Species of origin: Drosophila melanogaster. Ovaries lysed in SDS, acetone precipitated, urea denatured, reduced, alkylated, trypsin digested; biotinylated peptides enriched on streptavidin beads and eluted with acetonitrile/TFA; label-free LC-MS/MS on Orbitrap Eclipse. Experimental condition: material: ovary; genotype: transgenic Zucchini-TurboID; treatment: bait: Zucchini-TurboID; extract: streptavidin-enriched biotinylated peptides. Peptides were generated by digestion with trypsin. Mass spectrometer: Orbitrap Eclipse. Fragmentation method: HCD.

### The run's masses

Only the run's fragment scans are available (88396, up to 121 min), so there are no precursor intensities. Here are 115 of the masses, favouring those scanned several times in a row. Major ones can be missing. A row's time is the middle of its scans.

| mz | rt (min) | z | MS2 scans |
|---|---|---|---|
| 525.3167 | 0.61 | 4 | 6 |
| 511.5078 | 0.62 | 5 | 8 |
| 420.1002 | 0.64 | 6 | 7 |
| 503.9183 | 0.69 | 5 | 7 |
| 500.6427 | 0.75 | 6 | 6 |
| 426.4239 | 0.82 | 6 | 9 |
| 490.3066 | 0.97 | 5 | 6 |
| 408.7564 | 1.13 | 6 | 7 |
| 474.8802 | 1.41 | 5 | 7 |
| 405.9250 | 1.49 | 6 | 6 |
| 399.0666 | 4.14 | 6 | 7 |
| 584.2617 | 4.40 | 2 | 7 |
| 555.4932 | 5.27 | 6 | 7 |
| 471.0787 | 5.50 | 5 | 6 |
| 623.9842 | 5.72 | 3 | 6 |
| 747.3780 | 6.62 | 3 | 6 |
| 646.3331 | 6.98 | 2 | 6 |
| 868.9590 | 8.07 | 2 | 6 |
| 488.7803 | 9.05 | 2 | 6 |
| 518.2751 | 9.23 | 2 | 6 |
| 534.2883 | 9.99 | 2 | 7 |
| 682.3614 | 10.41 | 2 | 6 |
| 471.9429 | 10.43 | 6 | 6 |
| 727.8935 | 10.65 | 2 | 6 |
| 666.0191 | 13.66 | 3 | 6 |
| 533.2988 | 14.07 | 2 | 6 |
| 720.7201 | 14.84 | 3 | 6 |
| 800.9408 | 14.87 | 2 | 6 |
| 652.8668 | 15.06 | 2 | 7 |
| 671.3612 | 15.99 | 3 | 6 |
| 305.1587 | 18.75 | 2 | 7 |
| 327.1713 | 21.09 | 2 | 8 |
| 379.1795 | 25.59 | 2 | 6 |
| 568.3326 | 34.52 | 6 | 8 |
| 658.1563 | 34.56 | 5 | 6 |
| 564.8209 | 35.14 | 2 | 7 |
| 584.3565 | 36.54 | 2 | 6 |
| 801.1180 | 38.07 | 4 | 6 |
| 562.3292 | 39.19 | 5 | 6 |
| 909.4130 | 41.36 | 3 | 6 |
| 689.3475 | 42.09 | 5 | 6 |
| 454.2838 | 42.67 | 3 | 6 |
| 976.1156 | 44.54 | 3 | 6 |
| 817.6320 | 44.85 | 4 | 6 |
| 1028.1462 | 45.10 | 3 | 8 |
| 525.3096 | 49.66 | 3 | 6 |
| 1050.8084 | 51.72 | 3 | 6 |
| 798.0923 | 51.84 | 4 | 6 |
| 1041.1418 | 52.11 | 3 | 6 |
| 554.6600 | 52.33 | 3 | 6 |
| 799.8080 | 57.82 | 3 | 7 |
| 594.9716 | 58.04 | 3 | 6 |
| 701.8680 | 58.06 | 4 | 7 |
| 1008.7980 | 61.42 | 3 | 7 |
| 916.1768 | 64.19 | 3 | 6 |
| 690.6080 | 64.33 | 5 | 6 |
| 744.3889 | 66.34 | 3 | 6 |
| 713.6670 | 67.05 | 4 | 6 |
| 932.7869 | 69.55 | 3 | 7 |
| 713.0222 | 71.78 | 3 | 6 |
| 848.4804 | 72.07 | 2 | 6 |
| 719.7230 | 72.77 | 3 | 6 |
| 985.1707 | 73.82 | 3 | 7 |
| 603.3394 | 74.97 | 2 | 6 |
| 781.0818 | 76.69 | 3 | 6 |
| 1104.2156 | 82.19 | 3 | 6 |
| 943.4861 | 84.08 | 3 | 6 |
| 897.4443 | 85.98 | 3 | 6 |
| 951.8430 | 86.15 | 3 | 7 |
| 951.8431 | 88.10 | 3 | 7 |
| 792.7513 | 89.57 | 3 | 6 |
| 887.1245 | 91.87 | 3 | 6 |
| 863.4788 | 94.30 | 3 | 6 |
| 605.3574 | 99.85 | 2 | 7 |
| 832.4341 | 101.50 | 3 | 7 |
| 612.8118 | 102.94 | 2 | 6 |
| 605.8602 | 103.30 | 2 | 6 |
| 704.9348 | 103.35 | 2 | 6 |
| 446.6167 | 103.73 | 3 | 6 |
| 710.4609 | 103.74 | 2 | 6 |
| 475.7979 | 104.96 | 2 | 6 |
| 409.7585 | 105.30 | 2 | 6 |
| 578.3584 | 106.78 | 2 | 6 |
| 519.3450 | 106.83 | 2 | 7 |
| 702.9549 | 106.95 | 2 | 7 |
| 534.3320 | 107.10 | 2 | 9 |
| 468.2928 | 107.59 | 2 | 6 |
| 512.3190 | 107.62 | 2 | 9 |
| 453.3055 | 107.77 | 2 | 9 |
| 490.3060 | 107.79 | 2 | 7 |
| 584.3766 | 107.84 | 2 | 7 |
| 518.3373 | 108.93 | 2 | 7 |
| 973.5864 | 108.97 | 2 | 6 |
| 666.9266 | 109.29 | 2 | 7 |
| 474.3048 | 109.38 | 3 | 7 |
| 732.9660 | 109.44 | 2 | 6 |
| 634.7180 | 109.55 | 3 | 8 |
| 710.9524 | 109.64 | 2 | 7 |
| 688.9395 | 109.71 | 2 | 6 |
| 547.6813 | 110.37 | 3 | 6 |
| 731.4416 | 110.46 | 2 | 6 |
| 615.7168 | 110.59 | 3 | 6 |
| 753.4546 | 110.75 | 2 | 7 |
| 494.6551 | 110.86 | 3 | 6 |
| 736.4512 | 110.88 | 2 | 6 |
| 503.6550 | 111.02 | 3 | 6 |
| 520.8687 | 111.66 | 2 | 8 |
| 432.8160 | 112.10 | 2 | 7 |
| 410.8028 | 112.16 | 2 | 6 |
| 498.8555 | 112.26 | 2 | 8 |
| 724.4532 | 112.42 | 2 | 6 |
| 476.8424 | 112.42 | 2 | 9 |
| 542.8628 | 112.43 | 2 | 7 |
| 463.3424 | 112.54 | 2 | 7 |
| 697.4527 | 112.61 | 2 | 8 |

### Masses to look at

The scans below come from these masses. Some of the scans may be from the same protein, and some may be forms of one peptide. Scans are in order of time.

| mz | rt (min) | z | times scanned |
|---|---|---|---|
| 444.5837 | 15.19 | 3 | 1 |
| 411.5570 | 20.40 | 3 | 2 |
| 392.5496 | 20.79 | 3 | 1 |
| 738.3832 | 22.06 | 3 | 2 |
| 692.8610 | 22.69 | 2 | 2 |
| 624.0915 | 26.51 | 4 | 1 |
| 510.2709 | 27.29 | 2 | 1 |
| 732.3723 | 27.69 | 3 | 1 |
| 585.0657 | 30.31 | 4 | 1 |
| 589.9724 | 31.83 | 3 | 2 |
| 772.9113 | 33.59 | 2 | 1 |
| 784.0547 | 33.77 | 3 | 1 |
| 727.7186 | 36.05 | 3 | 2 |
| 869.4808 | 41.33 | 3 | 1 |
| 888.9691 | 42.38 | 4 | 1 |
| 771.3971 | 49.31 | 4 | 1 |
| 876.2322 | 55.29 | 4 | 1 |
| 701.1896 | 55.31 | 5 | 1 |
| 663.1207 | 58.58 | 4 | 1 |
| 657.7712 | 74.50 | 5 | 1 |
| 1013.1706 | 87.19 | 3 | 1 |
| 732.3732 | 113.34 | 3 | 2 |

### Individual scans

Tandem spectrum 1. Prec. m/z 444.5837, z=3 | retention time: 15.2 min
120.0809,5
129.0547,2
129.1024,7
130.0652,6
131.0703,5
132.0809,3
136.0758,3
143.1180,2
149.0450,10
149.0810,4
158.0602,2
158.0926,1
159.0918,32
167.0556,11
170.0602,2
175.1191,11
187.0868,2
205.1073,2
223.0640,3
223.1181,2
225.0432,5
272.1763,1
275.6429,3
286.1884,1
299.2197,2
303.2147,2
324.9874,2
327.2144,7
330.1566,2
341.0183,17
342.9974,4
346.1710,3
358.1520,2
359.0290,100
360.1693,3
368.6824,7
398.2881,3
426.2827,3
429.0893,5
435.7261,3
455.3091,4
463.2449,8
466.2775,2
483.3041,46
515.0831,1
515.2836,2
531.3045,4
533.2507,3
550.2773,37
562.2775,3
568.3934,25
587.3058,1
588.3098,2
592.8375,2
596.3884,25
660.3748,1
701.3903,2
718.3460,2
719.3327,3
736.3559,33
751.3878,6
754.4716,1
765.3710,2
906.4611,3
Suggested sequence: RAVVGIWSC[+57.0215]KR, secure, 99%
Peak annotations: y1-NH3+ 158.0926; immonium W 159.0918; y1+ 175.1191; y4++ 275.6429; y2-NH3+ 286.1884; a3+ 299.2197; y2+ 303.2147; b3+ 327.2144; y5-NH3++ 360.1693; y5++ 368.6824; a4+ 398.2881; b4+ 426.2827; a5+ 455.3091; y3+ 463.2449; b5-NH3+ 466.2775; b5+ 483.3041; y4-NH3+ 533.2507; y4+ 550.2773; a6+ 568.3934; b6+ 596.3884; y5-H2O+ 718.3460; y5-NH3+ 719.3327; y5+ 736.3559; y7+ 906.4611

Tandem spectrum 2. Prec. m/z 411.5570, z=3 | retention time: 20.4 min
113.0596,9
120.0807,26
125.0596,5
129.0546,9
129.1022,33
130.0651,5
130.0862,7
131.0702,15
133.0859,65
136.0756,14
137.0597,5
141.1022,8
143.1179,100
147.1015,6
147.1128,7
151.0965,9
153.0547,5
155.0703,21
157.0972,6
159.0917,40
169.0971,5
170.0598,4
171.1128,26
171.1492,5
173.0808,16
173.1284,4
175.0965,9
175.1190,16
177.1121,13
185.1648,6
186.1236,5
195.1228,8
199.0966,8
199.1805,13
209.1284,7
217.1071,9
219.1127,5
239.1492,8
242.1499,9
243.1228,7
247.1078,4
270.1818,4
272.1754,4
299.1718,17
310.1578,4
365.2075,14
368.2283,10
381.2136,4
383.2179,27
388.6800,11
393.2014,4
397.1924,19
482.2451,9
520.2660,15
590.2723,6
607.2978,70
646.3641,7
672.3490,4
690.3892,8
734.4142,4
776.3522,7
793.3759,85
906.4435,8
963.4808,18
Suggested sequence: AVVGIWSC[+57.0215]K[+57.0215]R, probable, 90%
Peak annotations: internal-VG-CO 129.1022; a2+ 143.1179; internal-VG 157.0972; immonium W 159.0917; b2+ 171.1128; y1+ 175.1190; b3+ 270.1818; y5-NH3++ 388.6800; y5++ 397.1924; y7++ 482.2451; y3+ 520.2660; y4-NH3+ 590.2723; y4+ 607.2978; y5-NH3+ 776.3522; y5+ 793.3759; y7+ 963.4808

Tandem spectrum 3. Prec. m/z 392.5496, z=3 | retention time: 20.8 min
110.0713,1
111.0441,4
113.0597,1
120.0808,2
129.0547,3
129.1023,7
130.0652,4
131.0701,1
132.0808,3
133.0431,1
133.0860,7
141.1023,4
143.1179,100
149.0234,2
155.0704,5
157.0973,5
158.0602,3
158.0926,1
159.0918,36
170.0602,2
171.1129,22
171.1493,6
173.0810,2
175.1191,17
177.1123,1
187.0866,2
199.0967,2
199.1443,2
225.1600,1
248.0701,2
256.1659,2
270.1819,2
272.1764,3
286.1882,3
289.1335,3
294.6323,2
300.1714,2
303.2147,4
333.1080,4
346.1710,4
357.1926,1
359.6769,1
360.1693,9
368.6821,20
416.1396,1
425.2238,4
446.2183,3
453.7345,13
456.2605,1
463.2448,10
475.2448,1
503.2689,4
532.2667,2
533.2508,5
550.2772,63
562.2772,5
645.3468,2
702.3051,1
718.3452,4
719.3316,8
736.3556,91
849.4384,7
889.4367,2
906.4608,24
Compared with scan 2, the neutral mass is about 57.02 Da lighter. The peaks in common include that scan's b2+, b3+ and y1+. Moved by the same mass, divided by the ion's charge: scan 2's y3+ to 463.2448, y4+ to 550.2772, y5+ to 736.3556, y5++ to 368.6821, y7+ to 906.4608.
Suggested sequence: AVVGIWSC[+57.0215]KR, secure, 99%
Peak annotations: internal-VG-CO 129.1023; immonium C(cam) 133.0431; a2+ 143.1179; internal-VG 157.0973; y1-NH3+ 158.0926; immonium W 159.0918; b2+ 171.1129; internal-VV-CO 171.1493; y1+ 175.1191; internal-VV 199.1443; internal-SC[+57.0215] 248.0701; internal-VVG 256.1659; b3+ 270.1819; internal-IW-CO 272.1764; y2-NH3+ 286.1882; internal-C[+57.0215]K 289.1335; internal-IW 300.1714; y2+ 303.2147; internal-GIW 357.1926; y5-H2O++ 359.6769; y5-NH3++ 360.1693; y5++ 368.6821; y6++ 425.2238; y3-NH3+ 446.2183; y7++ 453.7345; internal-VGIW 456.2605; y3+ 463.2448; y8++ 503.2689; y4-H2O+ 532.2667; y4-NH3+ 533.2508; y4+ 550.2772; y5-H2O+ 718.3452; y5-NH3+ 719.3316; y5+ 736.3556; y6+ 849.4384; y7-NH3+ 889.4367; y7+ 906.4608

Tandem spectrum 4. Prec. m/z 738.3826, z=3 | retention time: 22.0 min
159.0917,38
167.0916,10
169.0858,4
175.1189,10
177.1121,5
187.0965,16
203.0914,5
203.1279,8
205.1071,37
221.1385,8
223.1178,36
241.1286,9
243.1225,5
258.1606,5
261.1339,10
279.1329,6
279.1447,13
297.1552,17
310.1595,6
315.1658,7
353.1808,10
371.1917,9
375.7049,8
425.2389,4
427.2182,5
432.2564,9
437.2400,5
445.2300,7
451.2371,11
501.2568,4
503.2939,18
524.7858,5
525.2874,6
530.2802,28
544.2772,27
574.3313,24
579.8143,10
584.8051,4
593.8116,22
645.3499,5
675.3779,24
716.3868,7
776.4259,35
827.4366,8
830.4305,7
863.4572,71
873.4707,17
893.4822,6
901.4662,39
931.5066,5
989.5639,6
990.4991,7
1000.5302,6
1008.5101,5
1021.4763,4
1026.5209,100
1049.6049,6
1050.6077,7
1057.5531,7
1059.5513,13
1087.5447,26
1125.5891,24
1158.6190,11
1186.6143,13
Suggested sequence: C[+57.0215]KRTVAGGAWVYSTTAAASVR via the M+1 peak, secure, 99%
Peak annotations: immonium W 159.0917; y1+ 175.1189; b3++ 223.1178; internal-TAAA 315.1658; y4+ 432.2564; b3+ 445.2300; b9++ 451.2371; y5+ 503.2939; b10++ 544.2772; y6+ 574.3313; b11-H2O++ 584.8051; b11++ 593.8116; b5+ 645.3499; y7+ 675.3779; b6+ 716.3868; y8+ 776.4259; b8+ 830.4305; y9+ 863.4572; a9+ 873.4707; b9+ 901.4662; y10-H2O+ 1008.5101; y10+ 1026.5209; a10+ 1059.5513; b10+ 1087.5447; y11+ 1125.5891; a11+ 1158.6190; b11+ 1186.6143

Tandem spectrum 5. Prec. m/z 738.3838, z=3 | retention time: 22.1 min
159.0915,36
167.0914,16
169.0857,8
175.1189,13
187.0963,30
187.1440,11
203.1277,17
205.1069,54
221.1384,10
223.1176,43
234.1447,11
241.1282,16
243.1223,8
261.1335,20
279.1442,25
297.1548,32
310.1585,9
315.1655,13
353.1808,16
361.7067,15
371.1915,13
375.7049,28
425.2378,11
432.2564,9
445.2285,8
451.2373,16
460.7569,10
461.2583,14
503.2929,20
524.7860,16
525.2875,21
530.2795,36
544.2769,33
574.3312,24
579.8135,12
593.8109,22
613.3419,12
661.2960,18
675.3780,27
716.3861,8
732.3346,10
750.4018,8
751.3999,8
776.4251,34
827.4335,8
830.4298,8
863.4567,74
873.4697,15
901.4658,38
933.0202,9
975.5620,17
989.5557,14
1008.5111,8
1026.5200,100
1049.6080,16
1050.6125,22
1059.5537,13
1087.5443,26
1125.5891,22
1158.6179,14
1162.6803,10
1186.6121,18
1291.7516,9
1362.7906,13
Suggested sequence: C[+57.0215]KRTVAGGAWVYSTTAAASVR via the M+1 peak, secure, 99%
Peak annotations: immonium W 159.0915; y1+ 175.1189; b3++ 223.1176; internal-TAAA 315.1655; y4+ 432.2564; b3+ 445.2285; b9++ 451.2373; y5+ 503.2929; b10++ 544.2769; y6+ 574.3312; b11++ 593.8109; y7+ 675.3780; b6+ 716.3861; y8+ 776.4251; b8+ 830.4298; y9+ 863.4567; a9+ 873.4697; b9+ 901.4658; y10-H2O+ 1008.5111; y10+ 1026.5200; a10+ 1059.5537; b10+ 1087.5443; y11+ 1125.5891; a11+ 1158.6179; b11+ 1186.6121

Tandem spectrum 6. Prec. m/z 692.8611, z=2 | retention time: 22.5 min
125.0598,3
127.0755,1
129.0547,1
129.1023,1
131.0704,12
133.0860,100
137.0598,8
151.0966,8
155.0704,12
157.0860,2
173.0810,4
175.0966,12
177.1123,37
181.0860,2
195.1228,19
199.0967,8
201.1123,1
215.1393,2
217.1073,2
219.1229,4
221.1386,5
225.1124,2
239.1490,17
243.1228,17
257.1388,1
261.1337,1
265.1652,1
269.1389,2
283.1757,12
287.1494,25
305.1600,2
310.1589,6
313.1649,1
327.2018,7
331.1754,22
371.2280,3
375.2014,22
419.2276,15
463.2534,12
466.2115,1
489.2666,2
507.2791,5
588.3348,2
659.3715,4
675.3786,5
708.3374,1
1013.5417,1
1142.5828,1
Suggested sequence: EIEK[+226.0776]AVDNLK, uncertain, 40%
Peak annotations: y1-H2O+ 129.1023; a2+ 215.1393; y4+ 489.2666; y7++ 507.2791; y5+ 588.3348; y6+ 659.3715; b4-H2O+ 708.3374; y7+ 1013.5417; y8+ 1142.5828

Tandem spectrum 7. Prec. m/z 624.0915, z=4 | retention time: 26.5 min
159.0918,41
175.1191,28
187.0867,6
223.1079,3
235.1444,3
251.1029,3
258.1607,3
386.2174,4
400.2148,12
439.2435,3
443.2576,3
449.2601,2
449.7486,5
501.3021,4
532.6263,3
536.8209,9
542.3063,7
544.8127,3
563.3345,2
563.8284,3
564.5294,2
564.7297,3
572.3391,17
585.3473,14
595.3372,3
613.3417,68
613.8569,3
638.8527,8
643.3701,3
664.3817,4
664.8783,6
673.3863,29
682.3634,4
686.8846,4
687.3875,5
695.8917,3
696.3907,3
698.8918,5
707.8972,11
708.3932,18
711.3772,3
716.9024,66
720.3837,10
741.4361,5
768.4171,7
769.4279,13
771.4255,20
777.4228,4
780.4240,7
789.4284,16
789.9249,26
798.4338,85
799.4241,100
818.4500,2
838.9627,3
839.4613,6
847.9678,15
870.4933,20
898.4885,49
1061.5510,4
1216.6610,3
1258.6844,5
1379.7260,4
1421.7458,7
Suggested sequence: RTVAGGAWVYSTTAAASVRSAVRR, probable, 90%
Peak annotations: immonium W 159.0918; y1+ 175.1191; internal-YS-CO 223.1079; internal-YS 251.1029; b8++ 400.2148; y13+++ 449.2601; b9++ 449.7486; y9++ 501.3021; y15+++ 532.6263; y10++ 536.8209; b6+ 542.3063; y11-H2O++ 563.3345; y11-NH3++ 563.8284; y11++ 572.3391; a7+ 585.3473; b7-H2O+ 595.3372; b7+ 613.3417; y12-H2O++ 613.8569; y13-H2O++ 664.3817; y13-NH3++ 664.8783; y13++ 673.3863; y14-H2O++ 707.8972; y14-NH3++ 708.3932; y14++ 716.9024; a8+ 771.4255; y15-H2O++ 789.4284; y15-NH3++ 789.9249; y15++ 798.4338; b8+ 799.4241; y16-H2O++ 838.9627; y16-NH3++ 839.4613; y16++ 847.9678; a9+ 870.4933; b9+ 898.4885; b10+ 1061.5510

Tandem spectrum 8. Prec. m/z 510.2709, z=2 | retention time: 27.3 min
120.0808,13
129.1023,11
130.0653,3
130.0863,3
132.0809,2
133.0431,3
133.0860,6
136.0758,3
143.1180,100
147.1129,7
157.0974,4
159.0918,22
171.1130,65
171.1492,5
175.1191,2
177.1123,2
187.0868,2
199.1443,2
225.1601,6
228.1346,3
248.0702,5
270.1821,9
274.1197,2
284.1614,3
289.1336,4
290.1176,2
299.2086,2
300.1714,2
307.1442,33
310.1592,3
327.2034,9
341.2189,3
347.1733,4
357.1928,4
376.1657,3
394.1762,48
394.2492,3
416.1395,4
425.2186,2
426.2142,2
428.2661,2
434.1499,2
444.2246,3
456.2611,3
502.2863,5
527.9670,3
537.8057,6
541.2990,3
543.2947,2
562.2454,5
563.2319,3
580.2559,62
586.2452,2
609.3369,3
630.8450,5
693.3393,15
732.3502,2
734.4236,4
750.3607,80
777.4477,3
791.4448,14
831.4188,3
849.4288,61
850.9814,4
Against scan 3, the neutral mass is about 156.10 Da lighter. The peaks in common include that scan's b2+ and b3+. Shifted by that mass: that scan's y2+ to 147.1129 (y1+ here), y3+ to 307.1442 (y2+ here), y4+ to 394.1762 (y3+ here), y5+ to 580.2559 (y4+ here), y6+ to 693.3393 (y5+ here).
Suggested sequence: AVVGIWSC[+57.0215]K, secure, 99%
Peak annotations: y1-H2O+ 129.1023; y1-NH3+ 130.0863; immonium C(cam) 133.0431; a2+ 143.1180; y1+ 147.1129; internal-VG 157.0974; immonium W 159.0918; b2+ 171.1130; internal-VV-CO 171.1492; internal-VV 199.1443; internal-SC[+57.0215] 248.0702; b3+ 270.1821; internal-WS 274.1197; y2-H2O+ 289.1336; y2-NH3+ 290.1176; a4+ 299.2086; internal-IW 300.1714; y2+ 307.1442; b4+ 327.2034; y5++ 347.1733; internal-GIW 357.1928; y3-H2O+ 376.1657; y3+ 394.1762; internal-WSC[+57.0215]-H2O 416.1395; y7++ 425.2186; internal-WSC[+57.0215] 434.1499; internal-GIWS 444.2246; internal-VGIW 456.2611; y4-H2O+ 562.2454; y4-NH3+ 563.2319; y4+ 580.2559; y5+ 693.3393; y6-H2O+ 732.3502; y6+ 750.3607; y7-H2O+ 831.4188; y7+ 849.4288

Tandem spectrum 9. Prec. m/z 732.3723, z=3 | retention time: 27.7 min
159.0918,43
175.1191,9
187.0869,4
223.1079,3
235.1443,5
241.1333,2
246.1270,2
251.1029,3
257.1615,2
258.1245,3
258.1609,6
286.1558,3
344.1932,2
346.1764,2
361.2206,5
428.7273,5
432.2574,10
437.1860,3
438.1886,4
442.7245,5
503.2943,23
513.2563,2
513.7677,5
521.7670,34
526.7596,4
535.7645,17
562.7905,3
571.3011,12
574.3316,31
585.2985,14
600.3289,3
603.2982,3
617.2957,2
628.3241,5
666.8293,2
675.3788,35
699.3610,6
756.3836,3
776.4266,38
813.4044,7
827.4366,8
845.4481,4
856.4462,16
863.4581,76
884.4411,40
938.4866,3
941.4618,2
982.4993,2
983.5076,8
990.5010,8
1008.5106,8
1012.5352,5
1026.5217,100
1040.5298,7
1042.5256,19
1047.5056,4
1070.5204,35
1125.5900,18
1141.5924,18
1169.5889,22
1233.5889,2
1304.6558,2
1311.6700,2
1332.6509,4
Suggested sequence: C[+39.9949]KRTVAGGAWVYSTTAAASVR, uncertain, 60%
Peak annotations: immonium W 159.0918; y1+ 175.1191; internal-YS-CO 223.1079; internal-YS 251.1029; y2-NH3+ 257.1615; internal-AW 258.1245; internal-WV-CO 258.1609; internal-WV 286.1558; y3-NH3+ 344.1932; y3+ 361.2206; y4+ 432.2574; b9++ 442.7245; y5+ 503.2943; y10++ 513.7677; b10-H2O++ 526.7596; b10++ 535.7645; y6+ 574.3316; b11++ 585.2985; a5+ 600.3289; b5+ 628.3241; b12++ 666.8293; y7+ 675.3788; b6+ 699.3610; b7+ 756.3836; y8+ 776.4266; b8+ 813.4044; y9-H2O+ 845.4481; a9+ 856.4462; y9+ 863.4581; b9+ 884.4411; y10-H2O+ 1008.5106; y10+ 1026.5217; a10+ 1042.5256; b10+ 1070.5204; y11+ 1125.5900; a11+ 1141.5924; b11+ 1169.5889; a12+ 1304.6558; y12+ 1311.6700; b12+ 1332.6509

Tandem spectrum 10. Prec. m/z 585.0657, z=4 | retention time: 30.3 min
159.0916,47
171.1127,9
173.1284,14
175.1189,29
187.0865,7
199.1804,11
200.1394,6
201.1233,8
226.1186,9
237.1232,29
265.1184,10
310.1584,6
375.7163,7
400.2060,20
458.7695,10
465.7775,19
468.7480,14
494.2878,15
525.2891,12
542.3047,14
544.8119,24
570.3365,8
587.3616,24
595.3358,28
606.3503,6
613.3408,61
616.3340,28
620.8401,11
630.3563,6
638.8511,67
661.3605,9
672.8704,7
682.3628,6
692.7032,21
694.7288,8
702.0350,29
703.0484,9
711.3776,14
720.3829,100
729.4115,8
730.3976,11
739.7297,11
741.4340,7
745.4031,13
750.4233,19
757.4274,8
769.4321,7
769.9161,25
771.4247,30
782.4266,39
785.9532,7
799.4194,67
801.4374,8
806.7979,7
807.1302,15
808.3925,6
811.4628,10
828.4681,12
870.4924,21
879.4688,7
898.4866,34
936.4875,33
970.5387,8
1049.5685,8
Relative to scan 7, the neutral mass is about 156.10 Da lighter. Shared peaks include that scan's b6+, b7+, b8+, b9+ and y1+. Shifted by that mass, divided by the ion's charge: scan 7's y10++ to 458.7695 (y9++ here), y11++ to 494.2878 (y10++ here), y13++ to 595.3358 (y12++ here), y14++ to 638.8511 (y13++ here), y15++ to 720.3829 (y14++ here).
Suggested sequence: RTVAGGAWVYSTTAAASVRSAVR, probable, 90%
Peak annotations: immonium W 159.0916; internal-VA 171.1127; internal-TV-CO 173.1284; y1+ 175.1189; internal-TV 201.1233; y9++ 458.7695; y10++ 494.2878; b6+ 542.3047; y11++ 544.8119; y12++ 595.3358; b7+ 613.3408; y13++ 638.8511; y14-H2O++ 711.3776; y14++ 720.3829; y7-NH3+ 757.4274; y15++ 769.9161; a8+ 771.4247; b8+ 799.4194; y8-NH3+ 828.4681; a9+ 870.4924; b9+ 898.4866; y10-NH3+ 970.5387

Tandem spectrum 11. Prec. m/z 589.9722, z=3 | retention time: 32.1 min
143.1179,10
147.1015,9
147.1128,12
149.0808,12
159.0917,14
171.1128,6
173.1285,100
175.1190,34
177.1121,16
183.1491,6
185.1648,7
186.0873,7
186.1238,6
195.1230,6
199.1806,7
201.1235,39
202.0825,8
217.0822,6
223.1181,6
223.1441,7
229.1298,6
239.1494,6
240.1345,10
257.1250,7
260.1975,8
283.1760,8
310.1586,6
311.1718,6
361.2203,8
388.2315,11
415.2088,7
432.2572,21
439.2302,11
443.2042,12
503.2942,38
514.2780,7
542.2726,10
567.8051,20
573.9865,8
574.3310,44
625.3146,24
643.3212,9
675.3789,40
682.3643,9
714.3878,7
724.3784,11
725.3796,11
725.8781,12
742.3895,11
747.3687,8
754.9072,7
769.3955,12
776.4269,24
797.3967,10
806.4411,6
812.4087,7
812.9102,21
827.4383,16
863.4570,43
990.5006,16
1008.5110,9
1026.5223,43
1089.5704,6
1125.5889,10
Suggested sequence: TVAGGAWVYSTTAAASVR, secure, 99%
Peak annotations: internal-VA-CO 143.1179; immonium W 159.0917; internal-VA 171.1128; a2+ 173.1285; y1+ 175.1190; internal-AGG 186.0873; b2+ 201.1235; internal-AGGA 257.1250; b4-H2O+ 311.1718; y3+ 361.2203; y4+ 432.2572; b6-H2O+ 439.2302; y5+ 503.2942; y6+ 574.3310; b7-H2O+ 625.3146; b7+ 643.3212; y7+ 675.3789; b8-H2O+ 724.3784; b8+ 742.3895; y8+ 776.4269; y9+ 863.4570; y10-H2O+ 1008.5110; y10+ 1026.5223; y11+ 1125.5889

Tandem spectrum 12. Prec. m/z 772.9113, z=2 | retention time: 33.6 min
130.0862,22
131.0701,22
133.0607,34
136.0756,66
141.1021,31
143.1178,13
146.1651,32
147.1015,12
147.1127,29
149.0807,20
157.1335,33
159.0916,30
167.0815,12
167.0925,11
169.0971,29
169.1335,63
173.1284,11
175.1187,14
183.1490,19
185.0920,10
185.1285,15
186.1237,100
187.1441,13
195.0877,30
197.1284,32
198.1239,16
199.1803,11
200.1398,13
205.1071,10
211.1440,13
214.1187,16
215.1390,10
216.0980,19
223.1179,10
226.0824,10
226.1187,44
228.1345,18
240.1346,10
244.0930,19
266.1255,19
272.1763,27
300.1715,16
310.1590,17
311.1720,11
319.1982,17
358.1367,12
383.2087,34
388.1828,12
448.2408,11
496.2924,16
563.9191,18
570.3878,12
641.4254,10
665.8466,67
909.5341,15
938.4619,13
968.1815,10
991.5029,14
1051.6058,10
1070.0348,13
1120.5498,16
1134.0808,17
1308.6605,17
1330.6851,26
Suggested sequence: ITPLEK[+226.0776]NFGATK, uncertain, 40%
Peak annotations: y1-NH3+ 130.0862; y1+ 147.1127; a2+ 187.1441; b2-H2O+ 197.1284; b2+ 215.1390; y3+ 319.1982; y10++ 665.8466; y7+ 991.5029; y8+ 1120.5498; y10+ 1330.6851

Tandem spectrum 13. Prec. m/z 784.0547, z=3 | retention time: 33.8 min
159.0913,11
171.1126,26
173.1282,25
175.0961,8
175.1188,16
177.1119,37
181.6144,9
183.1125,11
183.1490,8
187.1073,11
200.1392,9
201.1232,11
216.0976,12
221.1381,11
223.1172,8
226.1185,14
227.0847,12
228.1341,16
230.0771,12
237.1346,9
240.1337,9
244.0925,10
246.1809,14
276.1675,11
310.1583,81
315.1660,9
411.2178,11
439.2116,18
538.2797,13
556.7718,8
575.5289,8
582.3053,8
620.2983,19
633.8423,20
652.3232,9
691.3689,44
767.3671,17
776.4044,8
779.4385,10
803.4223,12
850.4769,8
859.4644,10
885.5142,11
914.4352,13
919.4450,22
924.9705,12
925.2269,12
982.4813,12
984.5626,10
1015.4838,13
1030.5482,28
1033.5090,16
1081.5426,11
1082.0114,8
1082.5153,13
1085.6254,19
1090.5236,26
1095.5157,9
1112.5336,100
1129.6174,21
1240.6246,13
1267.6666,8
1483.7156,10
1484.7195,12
Suggested sequence: AVDNLK[+226.0776]NEKPTFFNTETR, probable, 90%
Peak annotations: b2+ 171.1126; y1+ 175.1188; y2+ 276.1675; y9++ 556.7718; internal-NLK[+226.0776] 582.3053; y5+ 620.2983; y6+ 767.3671; y7+ 914.4352; y13++ 919.4450; y8+ 1015.4838; y16-NH3++ 1082.0114; y16-NH3++ isotope 1082.5153; y16++ 1090.5236; y9-NH3+ 1095.5157; y9+ 1112.5336; y10+ 1240.6246; y12+ 1483.7156; y12+ isotope 1484.7195

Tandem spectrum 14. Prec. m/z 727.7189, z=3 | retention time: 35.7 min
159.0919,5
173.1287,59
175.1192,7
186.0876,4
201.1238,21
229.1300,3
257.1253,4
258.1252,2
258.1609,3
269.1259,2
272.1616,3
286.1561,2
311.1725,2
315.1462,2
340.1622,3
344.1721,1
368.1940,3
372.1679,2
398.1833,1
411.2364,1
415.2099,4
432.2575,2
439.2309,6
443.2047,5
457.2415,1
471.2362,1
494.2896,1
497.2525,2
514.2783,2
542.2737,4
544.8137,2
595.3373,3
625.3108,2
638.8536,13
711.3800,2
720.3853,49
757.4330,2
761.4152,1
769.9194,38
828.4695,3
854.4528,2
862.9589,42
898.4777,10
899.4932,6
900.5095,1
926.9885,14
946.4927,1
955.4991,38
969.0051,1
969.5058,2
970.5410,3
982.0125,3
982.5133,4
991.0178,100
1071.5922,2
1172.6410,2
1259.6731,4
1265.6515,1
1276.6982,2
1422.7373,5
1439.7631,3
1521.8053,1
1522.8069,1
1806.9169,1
Relative to scan 10, this peptide measures about 156.10 Da lighter. Shared peaks include scan 10's y1+, y10++, y11++, y12++, y13++, y14++ and y15++. Shifted by that mass: scan 10's b7+ to 457.2415 (b6+ here).
Suggested sequence: TVAGGAWVYSTTAAASVRSAVR, secure, 99%
Peak annotations: immonium W 159.0919; a2+ 173.1287; y1+ 175.1192; internal-AGG 186.0876; b2+ 201.1238; internal-AGGA 257.1253; internal-AW 258.1252; internal-WV-CO 258.1609; b3+ 272.1616; internal-WV 286.1561; b4-H2O+ 311.1725; internal-GAW 315.1462; b5-H2O+ 368.1940; internal-GGAW 372.1679; y4+ 432.2575; b6-H2O+ 439.2309; b6+ 457.2415; y10++ 494.2896; y11++ 544.8137; y12++ 595.3373; b7-H2O+ 625.3108; y13++ 638.8536; y14-H2O++ 711.3800; y14++ 720.3853; y7-NH3+ 757.4330; y15++ 769.9194; y8-NH3+ 828.4695; y16-NH3++ 854.4528; y16++ 862.9589; y17++ 898.4777; y18++ 926.9885; y19-H2O++ 946.4927; y19++ 955.4991; y10-NH3+ 970.5410; y20-H2O++ 982.0125; y20-NH3++ 982.5133; y20++ 991.0178; y11-NH3+ 1071.5922; y12-NH3+ 1172.6410; y13-NH3+ 1259.6731; y13+ 1276.6982; y14-NH3+ 1422.7373; y14+ 1439.7631; y15-NH3+ 1521.8053; y15-NH3+ isotope 1522.8069

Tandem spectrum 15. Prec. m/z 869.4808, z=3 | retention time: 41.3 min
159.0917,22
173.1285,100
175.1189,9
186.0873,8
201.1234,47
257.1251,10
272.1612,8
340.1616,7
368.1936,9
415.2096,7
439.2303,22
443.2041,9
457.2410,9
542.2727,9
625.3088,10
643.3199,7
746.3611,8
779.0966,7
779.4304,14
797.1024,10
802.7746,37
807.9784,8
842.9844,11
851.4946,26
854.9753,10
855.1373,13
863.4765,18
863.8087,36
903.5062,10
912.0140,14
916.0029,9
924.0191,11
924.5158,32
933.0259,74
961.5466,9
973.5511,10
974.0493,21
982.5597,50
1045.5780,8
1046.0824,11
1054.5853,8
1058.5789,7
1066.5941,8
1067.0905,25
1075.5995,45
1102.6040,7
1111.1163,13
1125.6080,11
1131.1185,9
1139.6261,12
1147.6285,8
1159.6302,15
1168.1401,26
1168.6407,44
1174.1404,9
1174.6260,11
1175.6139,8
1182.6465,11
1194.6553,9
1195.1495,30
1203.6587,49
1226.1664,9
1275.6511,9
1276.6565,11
Relative to scan 14, this peptide measures about 425.29 Da heavier. Recurring here: scan 14's b2+, b3+, b6+ and y1+. Shifted by that mass, divided by the ion's charge: scan 14's y12++ to 807.9784 (y15++ here), y13++ to 851.4946 (y16++ here), y14++ to 933.0259 (y17++ here), y15++ to 982.5597 (y18++ here), y16++ to 1075.5995 (y19++ here).
Suggested sequence: TVAGGAWVYSTTAAASVRSAVRRLR, probable, 90%
Peak annotations: immonium W 159.0917; a2+ 173.1285; y1+ 175.1189; internal-AGG 186.0873; b2+ 201.1234; internal-AGGA 257.1251; b3+ 272.1612; b5-H2O+ 368.1936; b6-H2O+ 439.2303; b6+ 457.2410; b7-H2O+ 625.3088; b7+ 643.3199; y22+++ 779.0966; y22+++ isotope 779.4304; y23+++ 802.7746; y15++ 807.9784; y16-NH3++ 842.9844; y16++ 851.4946; precursor-H2O+++ 863.4765; precursor-NH3+++ 863.8087; y17-H2O++ 924.0191; y17-NH3++ 924.5158; y17++ 933.0259; y18-H2O++ 973.5511; y18-NH3++ 974.0493; y18++ 982.5597; y19-H2O++ 1066.5941; y19-NH3++ 1067.0905; y19++ 1075.5995; y20-NH3++ 1102.6040; y20++ 1111.1163; y21-NH3++ 1131.1185; y21++ 1139.6261; y22-NH3++ 1159.6302; y22++ 1168.1401; y22++ isotope 1168.6407; y23-H2O++ 1194.6553; y23-NH3++ 1195.1495; y23++ 1203.6587

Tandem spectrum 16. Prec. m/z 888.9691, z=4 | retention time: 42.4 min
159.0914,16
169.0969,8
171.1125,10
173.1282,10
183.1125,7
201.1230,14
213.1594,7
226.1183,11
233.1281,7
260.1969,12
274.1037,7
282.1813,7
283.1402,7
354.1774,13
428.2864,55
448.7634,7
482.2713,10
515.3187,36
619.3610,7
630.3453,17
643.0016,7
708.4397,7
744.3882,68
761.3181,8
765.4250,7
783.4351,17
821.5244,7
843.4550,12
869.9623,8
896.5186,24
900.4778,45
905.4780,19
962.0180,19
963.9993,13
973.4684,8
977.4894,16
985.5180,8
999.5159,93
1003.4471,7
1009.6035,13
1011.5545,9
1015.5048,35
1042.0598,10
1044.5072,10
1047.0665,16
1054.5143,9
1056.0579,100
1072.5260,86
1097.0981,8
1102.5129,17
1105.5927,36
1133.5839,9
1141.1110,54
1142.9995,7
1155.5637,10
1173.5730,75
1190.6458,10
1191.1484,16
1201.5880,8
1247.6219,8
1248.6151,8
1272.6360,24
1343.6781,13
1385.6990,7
Suggested sequence: TSPQQKLIIVEGC[+57.0215]QRMGAIVAVTGDGVNDSPALK, secure, 99%
Peak annotations: internal-PA 169.0969; internal-VA 171.1125; internal-VT-CO 173.1282; internal-VT-H2O 183.1125; internal-VT 201.1230; internal-IV 213.1594; internal-PQ 226.1183; y2+ 260.1969; internal-TGD 274.1037; internal-PAL 282.1813; internal-PQQ 354.1774; y4+ 428.2864; b8++ 448.7634; internal-PQQK 482.2713; y5+ 515.3187; b11++ 619.3610; y6+ 630.3453; b17+++ 643.0016; internal-PQQKLI 708.4397; y7+ 744.3882; b7-H2O+ 765.4250; b7+ 783.4351; y8+ 843.4550; b15++ 869.9623; b8+ 896.5186; y9+ 900.4778; b17++ 963.9993; b18++ 999.5159; b9+ 1009.6035; y10+ 1015.5048; y11-H2O+ 1054.5143; b19++ 1056.0579; y11+ 1072.5260; b20++ 1105.5927; b21++ 1141.1110; y12-H2O+ 1155.5637; y12+ 1173.5730; b22++ 1190.6458; b22++ isotope 1191.1484; y13+ 1272.6360; y14+ 1343.6781

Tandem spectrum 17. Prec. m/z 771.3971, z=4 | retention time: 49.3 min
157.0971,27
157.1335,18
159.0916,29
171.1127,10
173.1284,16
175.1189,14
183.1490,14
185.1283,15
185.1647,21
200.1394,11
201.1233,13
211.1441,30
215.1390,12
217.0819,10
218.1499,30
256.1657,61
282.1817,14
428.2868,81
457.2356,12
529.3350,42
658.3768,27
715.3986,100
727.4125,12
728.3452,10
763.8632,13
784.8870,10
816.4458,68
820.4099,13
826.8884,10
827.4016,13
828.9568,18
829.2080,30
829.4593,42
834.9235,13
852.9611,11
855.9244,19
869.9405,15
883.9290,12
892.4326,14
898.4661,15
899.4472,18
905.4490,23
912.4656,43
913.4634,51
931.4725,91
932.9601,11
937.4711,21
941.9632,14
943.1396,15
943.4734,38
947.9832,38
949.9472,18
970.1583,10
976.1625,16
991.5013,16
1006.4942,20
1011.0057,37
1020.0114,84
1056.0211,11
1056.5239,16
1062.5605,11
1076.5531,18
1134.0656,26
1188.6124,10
Suggested sequence: GVVISC[+57.0215]GDHTVMGRIAGLASGLDTGETPIAK, secure, 99%
Peak annotations: b2+ 157.0971; internal-IA-CO 157.1335; internal-GL 171.1127; internal-PI-CO 183.1490; internal-IA 185.1283; y2-H2O+ 200.1394; y2-NH3+ 201.1233; internal-PI 211.1441; internal-DT 217.0819; y2+ 218.1499; b3+ 256.1657; internal-PIA 282.1817; y4+ 428.2868; y9-H2O++ 457.2356; y5+ 529.3350; y6+ 658.3768; y7+ 715.3986; y8+ 816.4458; b17++ 855.9244; y27+++ 905.4490; b18++ 912.4656; y9-H2O+ 913.4634; y9+ 931.4725; y28+++ 943.1396; y28+++ isotope 943.4734; b19++ 947.9832; y29+++ 976.1625; b20++ 991.5013; b21-H2O++ 1011.0057; b21++ 1020.0114; b22++ 1076.5531; b23++ 1134.0656; y12+ 1188.6124

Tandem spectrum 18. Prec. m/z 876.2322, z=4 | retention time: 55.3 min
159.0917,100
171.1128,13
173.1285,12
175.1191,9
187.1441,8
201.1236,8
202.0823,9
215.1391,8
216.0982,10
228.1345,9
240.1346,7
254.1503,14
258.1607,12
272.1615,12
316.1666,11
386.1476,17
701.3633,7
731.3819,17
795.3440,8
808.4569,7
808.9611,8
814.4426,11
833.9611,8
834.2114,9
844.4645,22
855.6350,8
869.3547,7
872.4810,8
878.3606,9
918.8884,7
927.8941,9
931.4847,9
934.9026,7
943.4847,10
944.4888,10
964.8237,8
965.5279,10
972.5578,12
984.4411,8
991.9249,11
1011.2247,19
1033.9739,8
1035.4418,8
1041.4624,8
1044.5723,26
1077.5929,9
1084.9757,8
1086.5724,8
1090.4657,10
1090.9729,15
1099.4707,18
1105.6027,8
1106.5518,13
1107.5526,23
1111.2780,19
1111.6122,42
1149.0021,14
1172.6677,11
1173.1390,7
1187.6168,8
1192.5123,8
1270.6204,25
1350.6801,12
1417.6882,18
Suggested sequence: AVTVTGVNRFITAELWQKESVSLKLTNNLNR, probable, 90%
Peak annotations: immonium W 159.0917; b2+ 171.1128; y1+ 175.1191; b3-H2O+ 254.1503; b3+ 272.1615; y6+ 731.3819; y14++ 808.4569; y14++ isotope 808.9611; y7+ 844.4645; y15++ 872.4810; y16++ 965.5279; y8+ 972.5578; y27+++ 1044.5723; y28+++ 1077.5929; y29+++ 1111.2780; y29+++ isotope 1111.6122; y10+ 1172.6677

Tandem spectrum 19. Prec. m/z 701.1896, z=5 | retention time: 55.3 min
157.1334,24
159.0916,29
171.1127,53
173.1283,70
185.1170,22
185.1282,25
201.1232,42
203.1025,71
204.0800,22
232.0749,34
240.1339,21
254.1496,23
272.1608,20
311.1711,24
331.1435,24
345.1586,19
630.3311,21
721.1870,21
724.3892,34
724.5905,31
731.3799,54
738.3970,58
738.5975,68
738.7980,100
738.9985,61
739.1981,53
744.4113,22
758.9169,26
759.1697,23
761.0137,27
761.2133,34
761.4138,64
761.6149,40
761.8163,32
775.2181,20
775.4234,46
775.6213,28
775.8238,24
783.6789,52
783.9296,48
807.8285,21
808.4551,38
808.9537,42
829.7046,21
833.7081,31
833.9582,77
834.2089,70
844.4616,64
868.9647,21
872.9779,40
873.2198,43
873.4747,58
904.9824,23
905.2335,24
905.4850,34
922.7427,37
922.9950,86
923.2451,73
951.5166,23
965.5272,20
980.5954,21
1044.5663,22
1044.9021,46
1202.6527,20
Same neutral mass as scan 18, in a different charge state and at about the same time. Shared peaks include scan 18's b2+, b3+, y6+, y7+, y14++, y16++ and y27+++.
Suggested sequence: AVTVTGVNRFITAELWQKESVSLKLTNNLNR, probable, 90%
Peak annotations: immonium W 159.0916; b2+ 171.1127; b3-H2O+ 254.1496; b3+ 272.1608; y5+ 630.3311; y6+ 731.3799; y13++ 744.4113; y14++ 808.4551; y14++ isotope 808.9537; y7+ 844.4616; y16++ 965.5272; y27+++ 1044.5663; y27+++ isotope 1044.9021

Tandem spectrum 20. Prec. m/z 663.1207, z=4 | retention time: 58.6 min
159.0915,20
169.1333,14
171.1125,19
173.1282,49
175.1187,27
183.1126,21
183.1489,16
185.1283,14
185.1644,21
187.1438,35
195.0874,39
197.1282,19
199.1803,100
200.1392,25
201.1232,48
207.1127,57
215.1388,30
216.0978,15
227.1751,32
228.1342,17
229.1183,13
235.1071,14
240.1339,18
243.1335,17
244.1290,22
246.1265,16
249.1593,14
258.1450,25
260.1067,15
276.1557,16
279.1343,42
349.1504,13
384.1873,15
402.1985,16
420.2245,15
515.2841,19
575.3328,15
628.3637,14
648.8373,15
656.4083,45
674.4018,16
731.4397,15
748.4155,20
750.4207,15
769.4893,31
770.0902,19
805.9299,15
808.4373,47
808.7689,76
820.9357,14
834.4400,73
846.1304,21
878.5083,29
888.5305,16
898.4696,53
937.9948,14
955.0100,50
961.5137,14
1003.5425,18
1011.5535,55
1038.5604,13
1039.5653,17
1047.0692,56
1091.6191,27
Suggested sequence: LIDSKALLQGDFIRLVSYNQVEK, secure, 99%
Peak annotations: a2+ 199.1803; b2+ 227.1751; y2-H2O+ 258.1450; y2+ 276.1557; internal-DSKA 402.1985; b6+ 628.3637; y12++ 748.4155; y20+++ 770.0902; y13++ 805.9299; y21+++ 808.4373; y21+++ isotope 808.7689; y14++ 834.4400; y22+++ 846.1304; y15++ 898.4696; y16++ 955.0100; y17++ 1011.5535; y18-NH3++ 1038.5604; y18++ 1047.0692

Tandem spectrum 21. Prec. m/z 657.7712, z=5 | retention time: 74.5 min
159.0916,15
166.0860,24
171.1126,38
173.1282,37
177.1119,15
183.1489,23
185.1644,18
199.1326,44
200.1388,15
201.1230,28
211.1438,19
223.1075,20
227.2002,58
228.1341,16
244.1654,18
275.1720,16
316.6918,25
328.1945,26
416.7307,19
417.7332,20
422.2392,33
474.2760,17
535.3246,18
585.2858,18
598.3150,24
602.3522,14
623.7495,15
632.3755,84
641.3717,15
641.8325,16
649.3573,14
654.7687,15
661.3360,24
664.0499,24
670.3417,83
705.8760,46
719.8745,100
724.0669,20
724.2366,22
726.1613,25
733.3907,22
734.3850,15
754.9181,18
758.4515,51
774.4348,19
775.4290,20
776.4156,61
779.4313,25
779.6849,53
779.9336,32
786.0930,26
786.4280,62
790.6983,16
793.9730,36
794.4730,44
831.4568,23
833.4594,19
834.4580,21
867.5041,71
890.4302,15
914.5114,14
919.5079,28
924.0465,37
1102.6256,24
Suggested sequence: AVVDQRLHFESGVIFANALRSITKPLFAGK, probable, 90%
Peak annotations: b2+ 171.1126; y3+ 275.1720; y6++ 316.6918; y4+ 422.2392; y5+ 535.3246; b10++ 598.3150; y28^5 623.7495; y6+ 632.3755; b11++ 641.8325; b12-H2O++ 661.3360; b12++ 670.3417; b13++ 719.8745; y14++ 758.4515; b14++ 776.4156; y15++ 793.9730; y15++ isotope 794.4730; y16++ 867.5041; b8+ 919.5079; y17++ 924.0465

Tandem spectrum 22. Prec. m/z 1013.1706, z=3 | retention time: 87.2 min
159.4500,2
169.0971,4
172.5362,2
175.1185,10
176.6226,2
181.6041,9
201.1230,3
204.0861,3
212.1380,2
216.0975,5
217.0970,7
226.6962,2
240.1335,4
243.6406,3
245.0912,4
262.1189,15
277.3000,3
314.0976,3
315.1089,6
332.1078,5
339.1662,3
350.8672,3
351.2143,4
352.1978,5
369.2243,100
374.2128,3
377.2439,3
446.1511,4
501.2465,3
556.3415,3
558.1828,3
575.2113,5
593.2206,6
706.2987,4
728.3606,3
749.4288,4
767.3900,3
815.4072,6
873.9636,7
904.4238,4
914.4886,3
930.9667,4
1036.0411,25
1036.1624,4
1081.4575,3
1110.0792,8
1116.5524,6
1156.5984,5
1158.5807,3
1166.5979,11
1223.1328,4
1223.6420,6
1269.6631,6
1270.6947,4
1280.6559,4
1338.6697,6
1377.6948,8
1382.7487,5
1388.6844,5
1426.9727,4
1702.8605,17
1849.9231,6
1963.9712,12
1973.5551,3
Suggested sequence: FNTDDINFPIDNLRFVGLMSMIDPPR, probable, 90%
Peak annotations: y1+ 175.1185; internal-NT 216.0975; b2-NH3+ 245.0912; b2+ 262.1189; internal-TDD-H2O 314.0976; internal-TDD 332.1078; y3-H2O+ 351.2143; y3-NH3+ 352.1978; y3+ 369.2243; internal-NTDD 446.1511; b5-H2O+ 575.2113; b5+ 593.2206; b6+ 706.2987; y7+ 815.4072; y16++ 930.9667; y18++ 1036.0411; y10+ 1116.5524; y20++ 1166.5979; y21++ 1223.1328; y21++ isotope 1223.6420; y22++ 1280.6559; y24++ 1388.6844

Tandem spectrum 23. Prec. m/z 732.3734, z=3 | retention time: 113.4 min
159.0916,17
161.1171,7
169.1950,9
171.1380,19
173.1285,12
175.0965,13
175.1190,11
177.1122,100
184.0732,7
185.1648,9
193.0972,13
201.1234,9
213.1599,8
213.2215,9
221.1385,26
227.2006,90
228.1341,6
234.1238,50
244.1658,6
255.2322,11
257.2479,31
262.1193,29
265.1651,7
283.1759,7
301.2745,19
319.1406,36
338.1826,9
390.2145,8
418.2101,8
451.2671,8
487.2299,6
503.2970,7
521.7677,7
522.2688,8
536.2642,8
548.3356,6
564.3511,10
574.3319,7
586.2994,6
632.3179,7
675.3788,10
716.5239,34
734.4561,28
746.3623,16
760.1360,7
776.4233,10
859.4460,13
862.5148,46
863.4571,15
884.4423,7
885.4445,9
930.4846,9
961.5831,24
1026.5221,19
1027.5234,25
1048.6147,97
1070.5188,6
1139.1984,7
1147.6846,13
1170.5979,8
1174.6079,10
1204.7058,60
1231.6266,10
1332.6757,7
Suggested sequence: C[+39.9949]KRTVAGGAWVYSTTAAASVR, outside chance, 35%
Peak annotations: immonium W 159.0916; y1+ 175.1190; y5+ 503.2970; y6+ 574.3319; y7+ 675.3788; y8+ 776.4233; y9+ 863.4571; b9+ 884.4423; y10+ 1026.5221; b10+ 1070.5188

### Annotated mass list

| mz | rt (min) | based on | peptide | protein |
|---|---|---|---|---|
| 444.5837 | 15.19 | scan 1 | RAVVGIWSC[+57.0215]KR | RpL37A |
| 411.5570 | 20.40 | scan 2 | AVVGIWSC[+57.0215]K[+57.0215]R | RpL37A |
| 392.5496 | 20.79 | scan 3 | AVVGIWSC[+57.0215]KR | RpL37A |
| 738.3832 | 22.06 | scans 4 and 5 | C[+57.0215]KRTVAGGAWVYSTTAAASVR via the M+1 peak | RpL37A |
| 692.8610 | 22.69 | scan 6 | EIEK[+226.0776]AVDNLK (only a guess) | armi, if the peptide is right |
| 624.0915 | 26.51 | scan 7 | RTVAGGAWVYSTTAAASVRSAVRR | RpL37A |
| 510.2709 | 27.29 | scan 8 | AVVGIWSC[+57.0215]K | RpL37A |
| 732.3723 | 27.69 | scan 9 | C[+39.9949]KRTVAGGAWVYSTTAAASVR (uncertain) | RpL37A, if the peptide is right |
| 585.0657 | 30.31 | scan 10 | RTVAGGAWVYSTTAAASVRSAVR | RpL37A |
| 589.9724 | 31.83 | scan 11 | TVAGGAWVYSTTAAASVR | RpL37A |
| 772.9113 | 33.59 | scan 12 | ITPLEK[+226.0776]NFGATK (only a guess) | armi, if the peptide is right |
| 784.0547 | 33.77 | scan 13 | AVDNLK[+226.0776]NEKPTFFNTETR | armi |
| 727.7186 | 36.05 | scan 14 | TVAGGAWVYSTTAAASVRSAVR | RpL37A |
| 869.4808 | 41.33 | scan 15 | TVAGGAWVYSTTAAASVRSAVRRLR | RpL37A |
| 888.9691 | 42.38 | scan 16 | TSPQQKLIIVEGC[+57.0215]QRMGAIVAVTGDGVNDSPALK | Atpalpha |
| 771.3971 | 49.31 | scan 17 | GVVISC[+57.0215]GDHTVMGRIAGLASGLDTGETPIAK | Atpalpha |
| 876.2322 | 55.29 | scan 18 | AVTVTGVNRFITAELWQKESVSLKLTNNLNR | armi |
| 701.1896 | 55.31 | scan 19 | AVTVTGVNRFITAELWQKESVSLKLTNNLNR | armi |
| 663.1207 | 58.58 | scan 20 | LIDSKALLQGDFIRLVSYNQVEK | armi |
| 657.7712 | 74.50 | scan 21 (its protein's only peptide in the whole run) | AVVDQRLHFESGVIFANALRSITKPLFAGK | GstE7 (rests on one peptide) |
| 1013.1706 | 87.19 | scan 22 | FNTDDINFPIDNLRFVGLMSMIDPPR | Atpalpha |
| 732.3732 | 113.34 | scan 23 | C[+39.9949]KRTVAGGAWVYSTTAAASVR (only a guess) | RpL37A, if the peptide is right |

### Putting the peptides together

- Scans 1, 2, 3, 4, 5, 7, 8, 10, 11, 14 and 15: 9 peptides of Large ribosomal subunit protein eL43 (RpL37A, Q9VMU4). These scans cover residues 49-87 of its 92 residues. Scans 9 and 23 may belong here too.
- Scans 13, 18, 19 and 20: 3 peptides of Probable RNA helicase armi (armi, Q6J5K9). These scans cover residues 152-169, 327-357 and 766-788 of its 1188 residues. Scans 6 and 12 may belong here too.
- Scans 16, 17 and 22: 3 peptides of Sodium/potassium-transporting ATPase subunit alpha (Atpalpha, P13607). These scans cover residues 274-304, 589-614 and 711-744 of its 1041 residues.